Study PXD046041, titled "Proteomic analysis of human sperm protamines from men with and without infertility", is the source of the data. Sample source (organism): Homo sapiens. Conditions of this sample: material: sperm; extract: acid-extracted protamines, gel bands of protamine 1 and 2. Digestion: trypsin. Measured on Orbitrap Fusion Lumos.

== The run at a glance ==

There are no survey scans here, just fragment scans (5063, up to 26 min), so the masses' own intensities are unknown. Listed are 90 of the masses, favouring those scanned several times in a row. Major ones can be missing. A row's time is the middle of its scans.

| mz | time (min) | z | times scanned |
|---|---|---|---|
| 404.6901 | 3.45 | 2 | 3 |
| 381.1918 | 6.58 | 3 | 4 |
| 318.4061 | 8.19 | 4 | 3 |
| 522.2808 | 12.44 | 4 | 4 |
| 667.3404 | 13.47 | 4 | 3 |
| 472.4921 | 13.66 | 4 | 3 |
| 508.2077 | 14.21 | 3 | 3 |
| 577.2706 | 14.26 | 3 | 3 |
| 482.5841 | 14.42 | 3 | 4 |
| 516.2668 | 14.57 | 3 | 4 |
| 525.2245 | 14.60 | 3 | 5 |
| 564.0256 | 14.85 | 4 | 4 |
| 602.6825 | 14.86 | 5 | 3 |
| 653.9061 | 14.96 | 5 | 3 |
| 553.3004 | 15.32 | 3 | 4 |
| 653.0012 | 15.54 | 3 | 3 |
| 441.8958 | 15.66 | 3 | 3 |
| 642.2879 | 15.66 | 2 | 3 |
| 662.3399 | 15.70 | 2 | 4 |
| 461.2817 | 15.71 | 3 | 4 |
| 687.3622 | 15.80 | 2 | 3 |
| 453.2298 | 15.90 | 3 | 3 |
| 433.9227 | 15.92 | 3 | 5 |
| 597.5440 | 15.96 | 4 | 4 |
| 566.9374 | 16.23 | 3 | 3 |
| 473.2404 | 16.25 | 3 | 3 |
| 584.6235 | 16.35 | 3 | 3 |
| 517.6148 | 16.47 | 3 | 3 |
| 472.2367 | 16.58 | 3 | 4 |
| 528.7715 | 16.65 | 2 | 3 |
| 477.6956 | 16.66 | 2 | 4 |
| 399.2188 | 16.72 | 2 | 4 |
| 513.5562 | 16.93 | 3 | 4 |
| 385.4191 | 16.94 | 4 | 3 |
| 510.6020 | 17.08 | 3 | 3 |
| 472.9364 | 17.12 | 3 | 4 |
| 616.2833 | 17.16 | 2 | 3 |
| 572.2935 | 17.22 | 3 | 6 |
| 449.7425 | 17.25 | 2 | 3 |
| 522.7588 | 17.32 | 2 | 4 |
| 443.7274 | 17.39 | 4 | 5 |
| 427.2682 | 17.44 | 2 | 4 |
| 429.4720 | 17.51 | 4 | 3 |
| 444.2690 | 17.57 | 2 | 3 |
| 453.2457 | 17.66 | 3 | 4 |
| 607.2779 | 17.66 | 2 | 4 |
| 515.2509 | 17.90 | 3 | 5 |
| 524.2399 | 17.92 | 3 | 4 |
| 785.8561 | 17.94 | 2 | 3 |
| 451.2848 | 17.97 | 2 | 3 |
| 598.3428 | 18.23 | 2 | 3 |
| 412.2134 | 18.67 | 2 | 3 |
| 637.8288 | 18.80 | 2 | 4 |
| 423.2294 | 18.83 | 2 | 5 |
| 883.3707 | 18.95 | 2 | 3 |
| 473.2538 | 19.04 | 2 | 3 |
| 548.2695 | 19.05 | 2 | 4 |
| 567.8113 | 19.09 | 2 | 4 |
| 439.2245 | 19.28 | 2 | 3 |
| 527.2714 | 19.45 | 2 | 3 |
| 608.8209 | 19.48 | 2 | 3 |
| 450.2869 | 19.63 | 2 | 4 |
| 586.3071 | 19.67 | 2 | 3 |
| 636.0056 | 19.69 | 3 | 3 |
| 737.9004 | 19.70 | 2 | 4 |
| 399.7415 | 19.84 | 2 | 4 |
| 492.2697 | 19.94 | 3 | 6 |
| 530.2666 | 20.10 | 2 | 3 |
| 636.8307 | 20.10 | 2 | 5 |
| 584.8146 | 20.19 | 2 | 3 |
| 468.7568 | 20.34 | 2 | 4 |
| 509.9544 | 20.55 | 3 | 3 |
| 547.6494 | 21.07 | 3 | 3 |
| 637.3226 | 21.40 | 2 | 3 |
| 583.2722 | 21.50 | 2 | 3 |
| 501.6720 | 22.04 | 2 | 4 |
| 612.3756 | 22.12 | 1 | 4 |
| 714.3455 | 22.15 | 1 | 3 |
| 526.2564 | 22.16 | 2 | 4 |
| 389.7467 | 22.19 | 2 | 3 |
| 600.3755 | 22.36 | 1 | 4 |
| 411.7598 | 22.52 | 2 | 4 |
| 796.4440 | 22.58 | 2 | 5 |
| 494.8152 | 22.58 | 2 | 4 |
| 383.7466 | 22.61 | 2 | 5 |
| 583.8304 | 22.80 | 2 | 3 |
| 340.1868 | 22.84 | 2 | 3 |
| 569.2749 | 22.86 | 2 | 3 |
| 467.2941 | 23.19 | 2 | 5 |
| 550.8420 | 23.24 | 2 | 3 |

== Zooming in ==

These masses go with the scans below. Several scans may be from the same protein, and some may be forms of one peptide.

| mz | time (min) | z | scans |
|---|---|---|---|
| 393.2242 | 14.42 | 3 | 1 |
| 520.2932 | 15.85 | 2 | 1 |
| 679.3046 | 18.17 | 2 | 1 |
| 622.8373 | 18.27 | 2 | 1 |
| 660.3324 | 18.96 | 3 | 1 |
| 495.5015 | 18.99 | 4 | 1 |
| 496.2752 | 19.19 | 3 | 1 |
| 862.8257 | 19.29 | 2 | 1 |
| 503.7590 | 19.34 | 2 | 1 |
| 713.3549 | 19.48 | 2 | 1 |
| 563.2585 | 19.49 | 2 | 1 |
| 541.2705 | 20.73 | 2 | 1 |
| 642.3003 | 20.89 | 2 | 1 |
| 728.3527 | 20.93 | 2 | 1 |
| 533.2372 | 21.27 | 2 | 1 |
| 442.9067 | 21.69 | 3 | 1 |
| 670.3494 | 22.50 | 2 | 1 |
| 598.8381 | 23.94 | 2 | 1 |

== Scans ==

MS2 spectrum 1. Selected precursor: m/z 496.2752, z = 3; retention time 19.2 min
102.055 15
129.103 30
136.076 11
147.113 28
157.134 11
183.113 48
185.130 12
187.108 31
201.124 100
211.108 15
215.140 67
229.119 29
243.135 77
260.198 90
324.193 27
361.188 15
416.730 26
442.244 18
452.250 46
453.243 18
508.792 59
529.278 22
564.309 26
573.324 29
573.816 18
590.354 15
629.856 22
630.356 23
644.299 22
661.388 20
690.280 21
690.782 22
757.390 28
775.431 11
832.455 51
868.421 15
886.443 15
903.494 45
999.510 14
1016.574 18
Assignments: 102.055 a1, 129.103 y1-H2O, 147.113 y1, 157.134 internal LA-CO, 185.130 internal LA, 201.124 a2, 211.108 b2-H2O, 215.140 internal LE-CO, 229.119 b2, 243.135 internal LE, 260.198 y2, 324.193 b3-H2O, 416.730 y8^2, 452.250 y9^2, 508.792 y10^2, 564.309 y11-H2O^2, 573.324 y5-NH3, 590.354 y5, 629.856 y12^2, 630.356 y12^2+i, 661.388 y6, 775.431 y7, 832.455 y8, 903.494 y9, 1016.574 y10
Suggested sequence: EVLELAGNASKDLK (near certain)

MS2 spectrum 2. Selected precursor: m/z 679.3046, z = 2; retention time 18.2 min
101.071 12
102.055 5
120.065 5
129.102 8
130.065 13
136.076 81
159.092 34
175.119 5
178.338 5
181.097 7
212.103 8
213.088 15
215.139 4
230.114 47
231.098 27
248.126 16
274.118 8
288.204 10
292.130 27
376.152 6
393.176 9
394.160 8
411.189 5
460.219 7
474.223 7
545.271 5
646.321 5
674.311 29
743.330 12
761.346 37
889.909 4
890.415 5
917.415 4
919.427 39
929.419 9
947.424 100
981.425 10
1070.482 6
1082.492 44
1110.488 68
Assignments: 101.071 imm Q, 102.055 y1-H2O, 120.065 y1, 136.076 imm Y, 159.092 imm W, 230.114 y2-H2O, 231.098 y2-NH3, 248.126 y2, 274.118 internal SW, 292.130 internal YQ, 393.176 y3-H2O, 394.160 y3-NH3, 411.189 y3, 545.271 b5, 646.321 a6, 674.311 b6, 743.330 b7-H2O, 761.346 b7, 919.427 a8, 929.419 b8-H2O, 947.424 b8, 1082.492 a9, 1110.488 b9
Suggested sequence: SRTEAESWYQT (near certain)

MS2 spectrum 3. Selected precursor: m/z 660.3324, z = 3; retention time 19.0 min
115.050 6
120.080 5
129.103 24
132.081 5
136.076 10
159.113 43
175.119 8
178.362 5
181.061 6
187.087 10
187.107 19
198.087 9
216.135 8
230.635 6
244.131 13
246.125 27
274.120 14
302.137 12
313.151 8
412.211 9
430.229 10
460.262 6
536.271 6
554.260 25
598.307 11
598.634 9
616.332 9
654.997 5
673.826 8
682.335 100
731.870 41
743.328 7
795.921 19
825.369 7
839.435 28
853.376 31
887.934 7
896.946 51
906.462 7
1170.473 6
Assignments: 120.080 imm F, 159.113 a2, 175.119 y1, 187.107 b2, 216.135 internal SK, 230.635 y3^2, 302.137 b3, 412.211 y6^2, 430.229 internal VDSK, 460.262 y3, 616.332 b6, 673.826 y11-NH3^2, 682.335 y11^2, 731.870 y12^2, 795.921 y13^2, 839.435 y14^2, 887.934 y15-H2O^2, 896.946 y15^2
Suggested sequence: SVDSKVPSLQDTFDRER (near certain)

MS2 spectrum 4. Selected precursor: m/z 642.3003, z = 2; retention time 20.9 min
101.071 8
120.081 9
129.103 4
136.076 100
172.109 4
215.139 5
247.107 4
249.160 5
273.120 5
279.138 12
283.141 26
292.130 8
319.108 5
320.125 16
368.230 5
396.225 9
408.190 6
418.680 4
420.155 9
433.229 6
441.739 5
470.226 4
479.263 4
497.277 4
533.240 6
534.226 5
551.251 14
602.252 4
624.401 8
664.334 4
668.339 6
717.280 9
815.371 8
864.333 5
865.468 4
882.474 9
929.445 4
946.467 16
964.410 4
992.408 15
Assignments: 101.071 imm Q, 136.076 imm Y, 215.139 y2-CH4SO, 273.120 internal TGN, 279.138 y2, 283.141 internal PGQ, 319.108 internal GNM[+15.9949], 320.125 b3-H2O, 396.225 internal PGQI, 420.155 internal TGNM[+15.9949], 533.240 y5-H2O, 534.226 y5-NH3, 551.251 y5, 602.252 b6-H2O, 664.334 y6, 882.474 y9-CH4SO, 929.445 y9-NH3, 946.467 y9
Suggested sequence: SSYPGQITGNM[+15.9949]I (very likely)

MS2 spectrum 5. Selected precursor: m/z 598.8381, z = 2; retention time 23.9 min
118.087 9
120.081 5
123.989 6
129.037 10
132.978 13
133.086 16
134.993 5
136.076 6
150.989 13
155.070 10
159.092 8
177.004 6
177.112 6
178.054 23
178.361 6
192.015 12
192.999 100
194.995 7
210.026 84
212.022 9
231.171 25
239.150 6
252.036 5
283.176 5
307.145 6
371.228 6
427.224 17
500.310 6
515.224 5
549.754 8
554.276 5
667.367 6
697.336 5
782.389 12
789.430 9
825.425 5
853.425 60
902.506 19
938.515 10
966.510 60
Assignments: 118.087 y1, 231.171 y2, 427.224 b8^2, 554.276 b5, 667.367 b6, 782.389 b7, 789.430 b8-CH4SO, 853.425 b8, 902.506 b9-CH4SO, 938.515 a9, 966.510 b9
Suggested sequence: GVLHM[+15.9949]LDALLV (very likely); alternatively GVLH[+15.9949]MLDALLV (long shot)
The fragments leave the site open.

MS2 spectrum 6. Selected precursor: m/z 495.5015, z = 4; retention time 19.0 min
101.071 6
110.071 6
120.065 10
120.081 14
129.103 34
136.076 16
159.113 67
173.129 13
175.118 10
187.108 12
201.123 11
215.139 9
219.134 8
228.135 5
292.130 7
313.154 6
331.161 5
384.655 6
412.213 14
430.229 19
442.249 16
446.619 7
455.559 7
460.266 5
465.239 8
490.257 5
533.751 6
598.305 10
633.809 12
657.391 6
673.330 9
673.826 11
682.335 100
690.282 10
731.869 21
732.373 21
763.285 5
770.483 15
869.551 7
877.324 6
Same neutral mass as scan 3, in a different charge state and at about the same time. The peaks in common include scan 3's b2, y1, y3, y6^2, y11^2 and y12^2.
Assignments: 101.071 imm Q, 120.081 imm F, 159.113 a2, 173.129 internal SL-CO, 175.118 y1, 187.108 b2, 201.123 internal SL, 313.154 internal DSK-H2O, 331.161 internal DSK, 412.213 y6^2, 430.229 internal VDSK, 442.249 y3-H2O, 460.266 y3, 533.751 y8^2, 598.305 y15^3, 633.809 y10^2, 673.330 y11-H2O^2, 673.826 y11-NH3^2, 682.335 y11^2, 731.869 y12^2, 732.373 y12^2+i
Suggested sequence: SVDSKVPSLQDTFDRER (near certain)

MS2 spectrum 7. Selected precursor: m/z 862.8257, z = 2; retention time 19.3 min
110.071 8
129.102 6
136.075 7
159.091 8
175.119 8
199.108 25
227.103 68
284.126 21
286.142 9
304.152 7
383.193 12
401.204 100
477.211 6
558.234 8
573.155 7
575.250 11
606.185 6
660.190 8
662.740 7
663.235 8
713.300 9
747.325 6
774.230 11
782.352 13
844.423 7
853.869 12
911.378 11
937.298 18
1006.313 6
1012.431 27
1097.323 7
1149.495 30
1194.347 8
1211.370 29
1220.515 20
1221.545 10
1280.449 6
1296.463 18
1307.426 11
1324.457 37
Assignments: 110.071 imm H, 136.075 imm Y, 199.108 internal PE-CO, 227.103 internal PE, 284.126 internal PEG, 286.142 y3-H2O, 304.152 y3, 383.193 y4-H2O, 401.204 y4, 573.155 b4, 606.185 b9^2, 660.190 b5, 662.740 b10^2, 663.235 b10^2+i, 774.230 b6, 937.298 b7, 1097.323 b8, 1194.347 b9-NH3, 1211.370 b9, 1296.463 a10, 1307.426 b10-NH3, 1324.457 b10
Suggested sequence: C[+57.0215]C[+57.0215]DHSNYC[+57.0215]NLPEGV (near certain)

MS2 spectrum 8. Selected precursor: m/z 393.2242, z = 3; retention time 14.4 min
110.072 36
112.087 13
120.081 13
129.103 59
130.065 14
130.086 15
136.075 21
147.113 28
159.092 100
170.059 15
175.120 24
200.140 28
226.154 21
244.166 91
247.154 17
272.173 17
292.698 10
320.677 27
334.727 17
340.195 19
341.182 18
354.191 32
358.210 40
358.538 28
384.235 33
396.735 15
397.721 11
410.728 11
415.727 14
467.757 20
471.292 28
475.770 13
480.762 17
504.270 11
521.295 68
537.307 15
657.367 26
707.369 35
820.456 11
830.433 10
Assignments: 110.072 imm H, 112.087 imm R-NH3, 129.103 y1-H2O, 130.086 y1-NH3, 147.113 y1, 159.092 imm W, 200.140 a2, 226.154 y2-H2O, 244.166 y2, 320.677 y5-NH3^2, 341.182 y3-NH3, 354.191 b5^2, 358.210 y3, 384.235 b3, 397.721 y6^2, 410.728 b6^2, 467.757 b7^2, 471.292 y4, 475.770 y7^2, 504.270 b4-NH3, 521.295 b4, 657.367 y5, 707.369 b5, 820.456 b6
Suggested sequence: NIRHWINPK (near certain)

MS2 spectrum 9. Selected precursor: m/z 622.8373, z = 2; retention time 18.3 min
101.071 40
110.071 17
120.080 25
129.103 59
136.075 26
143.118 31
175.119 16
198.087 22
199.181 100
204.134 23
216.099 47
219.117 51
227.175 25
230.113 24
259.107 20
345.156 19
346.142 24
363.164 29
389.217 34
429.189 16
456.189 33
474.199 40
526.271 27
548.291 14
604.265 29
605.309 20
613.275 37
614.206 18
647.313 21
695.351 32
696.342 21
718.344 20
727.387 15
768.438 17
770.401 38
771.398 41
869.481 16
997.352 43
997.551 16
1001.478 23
Assignments: 101.071 imm Q, 110.071 imm H, 136.075 imm Y, 199.181 a2, 227.175 b2, 230.113 y2-H2O, 429.189 internal QYH, 727.387 y6, 768.438 b6, 869.481 b7, 997.551 b8, 1001.478 y8-NH3
Suggested sequence: LIQYHLTQQT (likely)

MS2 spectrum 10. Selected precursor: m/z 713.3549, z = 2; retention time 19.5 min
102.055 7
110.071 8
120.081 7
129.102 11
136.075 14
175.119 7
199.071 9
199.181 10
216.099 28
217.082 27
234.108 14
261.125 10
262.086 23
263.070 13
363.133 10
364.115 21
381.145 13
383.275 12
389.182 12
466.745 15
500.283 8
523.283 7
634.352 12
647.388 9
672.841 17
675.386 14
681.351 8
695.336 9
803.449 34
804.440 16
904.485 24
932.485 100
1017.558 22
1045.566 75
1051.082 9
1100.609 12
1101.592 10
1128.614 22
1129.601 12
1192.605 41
Assignments: 102.055 y1-H2O, 136.075 imm Y, 199.181 a2, 216.099 y2-H2O, 217.082 y2-NH3, 234.108 y2, 261.125 internal LM[+15.9949], 262.086 internal M[+15.9949]N, 363.133 y3-H2O, 364.115 y3-NH3, 381.145 y3, 383.275 b3, 466.745 b7^2, 523.283 b8^2, 647.388 a5, 675.386 b5, 803.449 b6, 904.485 a7, 932.485 b7, 1045.566 b8, 1192.605 b9
Suggested sequence: LLREYQELM[+15.9949]NT (near certain)

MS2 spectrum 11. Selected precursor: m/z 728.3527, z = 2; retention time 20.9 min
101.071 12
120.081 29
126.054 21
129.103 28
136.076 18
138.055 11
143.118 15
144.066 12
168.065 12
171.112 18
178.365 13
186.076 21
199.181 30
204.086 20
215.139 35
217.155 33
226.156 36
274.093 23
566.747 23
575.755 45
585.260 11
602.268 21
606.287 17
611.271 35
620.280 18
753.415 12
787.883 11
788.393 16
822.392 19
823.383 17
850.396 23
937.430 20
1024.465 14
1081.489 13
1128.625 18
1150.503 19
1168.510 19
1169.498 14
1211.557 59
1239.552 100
Assignments: 120.081 imm F, 217.155 y2, 575.755 b14-H2O^2, 611.271 b15-H2O^2, 620.280 b15^2, 850.396 b10, 937.430 b11, 1024.465 b12, 1081.489 b13, 1150.503 b14-H2O, 1168.510 b14, 1211.557 a15, 1239.552 b15
Suggested sequence: GGGGGGFRGFSSGSAVV (very likely)

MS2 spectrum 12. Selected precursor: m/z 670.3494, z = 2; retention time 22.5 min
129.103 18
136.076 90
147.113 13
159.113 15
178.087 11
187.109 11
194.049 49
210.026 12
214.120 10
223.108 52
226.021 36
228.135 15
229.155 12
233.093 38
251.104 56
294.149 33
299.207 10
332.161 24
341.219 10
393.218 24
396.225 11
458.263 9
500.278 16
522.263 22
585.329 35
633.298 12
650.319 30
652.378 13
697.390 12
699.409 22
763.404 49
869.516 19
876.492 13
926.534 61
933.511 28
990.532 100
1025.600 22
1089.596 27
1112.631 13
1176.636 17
Assignments: 129.103 y1-H2O, 136.076 imm Y, 147.113 y1, 159.113 internal SV-CO, 187.109 internal SV, 214.120 internal VGG, 223.108 a2, 228.135 internal GGL, 233.093 b2-H2O, 251.104 b2, 294.149 y2, 332.161 b3-H2O, 341.219 internal GGLL, 393.218 y3, 458.263 y4-CH4SO, 522.263 y4, 633.298 y5-NH3, 650.319 y5, 699.409 y6-CH4SO, 763.404 y6, 869.516 y8-CH4SO, 876.492 y7, 926.534 y9-CH4SO, 933.511 y8, 990.532 y9, 1025.600 y10-CH4SO, 1089.596 y10, 1112.631 y11-CH4SO, 1176.636 y11
Suggested sequence: YSVGGLLQEVM[+15.9949]K (near certain)

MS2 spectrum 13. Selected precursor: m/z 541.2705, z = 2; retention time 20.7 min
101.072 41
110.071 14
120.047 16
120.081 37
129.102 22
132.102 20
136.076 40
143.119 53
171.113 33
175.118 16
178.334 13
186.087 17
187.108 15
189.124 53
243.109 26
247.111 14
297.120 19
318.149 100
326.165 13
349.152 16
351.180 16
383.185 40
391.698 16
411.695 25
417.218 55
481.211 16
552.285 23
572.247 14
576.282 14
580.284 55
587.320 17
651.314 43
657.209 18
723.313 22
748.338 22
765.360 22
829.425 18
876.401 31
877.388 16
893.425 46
Assignments: 101.072 imm Q, 136.076 imm Y, 143.119 a2, 171.113 b2, 186.087 internal AN, 189.124 y2, 243.109 internal NQ, 247.111 internal M[+15.9949]V, 318.149 b3, 349.152 internal YAN, 417.218 b4, 481.211 internal M[+15.9949]VYA, 552.285 a5, 580.284 b5, 587.320 b6-CH4SO, 651.314 b6, 748.338 b7-NH3, 765.360 b7, 829.425 b8-CH4SO, 876.401 b8-NH3, 893.425 b8
Suggested sequence: GLM[+15.9949]VYANQVA (near certain)

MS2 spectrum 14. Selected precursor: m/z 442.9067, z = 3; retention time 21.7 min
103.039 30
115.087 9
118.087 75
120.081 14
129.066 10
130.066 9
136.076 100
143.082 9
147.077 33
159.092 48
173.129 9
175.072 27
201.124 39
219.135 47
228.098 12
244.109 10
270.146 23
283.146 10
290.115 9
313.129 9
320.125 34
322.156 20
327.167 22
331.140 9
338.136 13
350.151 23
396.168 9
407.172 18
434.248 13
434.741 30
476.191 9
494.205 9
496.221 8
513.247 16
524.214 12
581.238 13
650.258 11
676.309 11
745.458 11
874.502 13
Assignments: 115.087 a2, 120.081 imm F, 136.076 imm Y, 143.082 b2, 745.458 y6, 874.502 y7
Suggested sequence: AAYFESLLEKR (toss-up)

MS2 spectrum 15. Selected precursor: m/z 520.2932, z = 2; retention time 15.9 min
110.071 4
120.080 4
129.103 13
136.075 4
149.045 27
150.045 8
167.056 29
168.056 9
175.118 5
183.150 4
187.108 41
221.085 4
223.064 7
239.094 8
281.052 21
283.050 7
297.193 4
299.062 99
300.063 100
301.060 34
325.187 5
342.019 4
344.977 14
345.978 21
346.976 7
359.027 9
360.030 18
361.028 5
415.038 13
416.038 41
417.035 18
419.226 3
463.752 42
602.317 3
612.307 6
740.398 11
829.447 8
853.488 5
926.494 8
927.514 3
Assignments: 183.150 a2, 187.108 y2, 297.193 y3-H2O, 325.187 b4, 463.752 y10^2, 602.317 y6, 829.447 y9, 853.488 b9, 926.494 y10
Suggested sequence: IPGGLSEAKPA (near certain)

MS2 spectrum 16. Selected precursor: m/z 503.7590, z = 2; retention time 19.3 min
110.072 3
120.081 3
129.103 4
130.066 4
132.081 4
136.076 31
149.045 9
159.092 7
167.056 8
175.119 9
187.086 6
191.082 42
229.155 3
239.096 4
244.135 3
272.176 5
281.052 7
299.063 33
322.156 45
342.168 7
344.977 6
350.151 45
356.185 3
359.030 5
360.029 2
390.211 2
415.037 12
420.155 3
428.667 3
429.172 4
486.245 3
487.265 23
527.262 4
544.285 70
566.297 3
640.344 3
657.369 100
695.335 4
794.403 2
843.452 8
Assignments: 136.076 imm Y, 159.092 imm W, 175.119 y1, 244.135 y5^2, 322.156 a2, 350.151 b2, 390.211 y4, 487.265 y5, 527.262 y6-NH3, 544.285 y6, 640.344 y7-NH3, 657.369 y7, 843.452 y8
Suggested sequence: YWLGPGASR (near certain)

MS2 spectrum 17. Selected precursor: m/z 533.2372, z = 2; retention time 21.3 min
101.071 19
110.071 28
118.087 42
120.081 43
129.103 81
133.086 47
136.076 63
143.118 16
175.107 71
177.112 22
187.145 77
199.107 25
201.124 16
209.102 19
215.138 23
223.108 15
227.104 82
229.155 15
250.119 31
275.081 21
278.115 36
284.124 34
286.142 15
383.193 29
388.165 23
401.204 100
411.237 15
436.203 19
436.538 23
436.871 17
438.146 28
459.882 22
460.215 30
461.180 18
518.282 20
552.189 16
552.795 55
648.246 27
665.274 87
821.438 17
Compared with scan 7, this peptide measures about 659.18 Da lighter. The peaks in common include that scan's y4. Shifted by that mass: scan 7's b7 to 278.115 (b2 here), b8 to 438.146 (b3 here), b9 to 552.189 (b4 here), b10 to 665.274 (b5 here).
Assignments: 118.087 y1, 136.076 imm Y, 175.107 y2, 250.119 a2, 278.115 b2, 284.124 internal PEG, 286.142 y3-H2O, 383.193 y4-H2O, 388.165 internal C[+57.0215]NL, 401.204 y4, 438.146 b3, 552.189 b4, 648.246 b5-NH3, 665.274 b5
Suggested sequence: NYC[+57.0215]NLPEGV (near certain)

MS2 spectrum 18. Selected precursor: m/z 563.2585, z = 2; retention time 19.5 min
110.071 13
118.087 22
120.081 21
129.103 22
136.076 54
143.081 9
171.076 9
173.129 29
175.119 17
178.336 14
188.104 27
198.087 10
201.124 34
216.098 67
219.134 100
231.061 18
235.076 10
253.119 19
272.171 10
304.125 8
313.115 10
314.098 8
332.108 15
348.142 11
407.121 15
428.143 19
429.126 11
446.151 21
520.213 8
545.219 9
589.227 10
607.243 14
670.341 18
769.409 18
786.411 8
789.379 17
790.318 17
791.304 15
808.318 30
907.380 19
Assignments: 118.087 y1, 171.076 b2-CH4SO, 201.124 y2-H2O, 219.134 y2, 235.076 b2, 407.121 b4, 520.213 b5, 589.227 b6-H2O, 607.243 b6, 790.318 b8-H2O, 808.318 b8, 907.380 b9
Suggested sequence: M[+15.9949]SGDLSSNVTV (near certain)

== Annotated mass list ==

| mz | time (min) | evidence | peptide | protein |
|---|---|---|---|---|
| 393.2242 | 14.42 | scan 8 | NIRHWINPK | CFAP276 |
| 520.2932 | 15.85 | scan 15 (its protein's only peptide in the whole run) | IPGGLSEAKPA | CSTA (rests on one peptide) |
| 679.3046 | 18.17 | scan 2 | SRTEAESWYQT | KRT5 (or a close relative), a contaminant |
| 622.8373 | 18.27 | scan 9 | LIQYHLTQQT (uncertain) | AKAP4, if the peptide is right |
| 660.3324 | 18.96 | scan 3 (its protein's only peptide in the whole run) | SVDSKVPSLQDTFDRER | SPATA18 (rests on one peptide) |
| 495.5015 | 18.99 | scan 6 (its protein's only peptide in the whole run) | SVDSKVPSLQDTFDRER | SPATA18 (rests on one peptide) |
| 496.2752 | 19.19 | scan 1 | EVLELAGNASKDLK | H2AZ1 (or a close relative) |
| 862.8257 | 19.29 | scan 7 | C[+57.0215]C[+57.0215]DHSNYC[+57.0215]NLPEGV | PATE2 |
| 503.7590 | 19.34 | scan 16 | YWLGPGASR | TMEM89 |
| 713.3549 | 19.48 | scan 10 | LLREYQELM[+15.9949]NT | KRT5 (or a close relative), a contaminant |
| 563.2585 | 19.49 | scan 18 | M[+15.9949]SGDLSSNVTV | KRT2 (or a close relative), a contaminant |
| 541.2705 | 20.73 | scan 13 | GLM[+15.9949]VYANQVA | AKAP4 |
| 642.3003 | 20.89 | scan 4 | SSYPGQITGNM[+15.9949]I | Trypsin (P00761) of Sus scrofa, a contaminant |
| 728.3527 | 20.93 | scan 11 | GGGGGGFRGFSSGSAVV | KRT2 (or a close relative), a contaminant |
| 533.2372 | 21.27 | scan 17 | NYC[+57.0215]NLPEGV | PATE2 |
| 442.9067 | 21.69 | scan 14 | AAYFESLLEKR (only a guess) | SPA17, if the peptide is right |
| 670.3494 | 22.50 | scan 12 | YSVGGLLQEVM[+15.9949]K | AKAP4 |
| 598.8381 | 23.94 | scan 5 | GVLHM[+15.9949]LDALLV (site uncertain) | TMEM89 |

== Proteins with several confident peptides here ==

- Scans 2 and 10: 2 peptides of Keratin, type II cytoskeletal 5 (KRT5, P13647), a common contaminant. These scans cover residues 353-363 and 449-459 of its 590 residues.
- Scans 5 and 16: 2 peptides of Transmembrane protein 89 (TMEM89, A2RUT3). These scans cover residues 57-65 and 124-134 of its 159 residues.
- Scans 7 and 17: 2 peptides of Prostate and testis expressed protein 2 (PATE2, Q6UY27). These scans cover residues 100-113 of its 113 residues.
- Scans 11 and 18: 2 peptides of Keratin, type II cytoskeletal 2 epidermal (KRT2, P35908), a common contaminant. These scans cover residues 13-29 and 491-501 of its 639 residues.
- Scans 12 and 13: 2 peptides of A-kinase anchor protein 4 (AKAP4, Q5JQC9). These scans cover residues 332-341 and 816-827 of its 854 residues. Scan 9 may belong here too.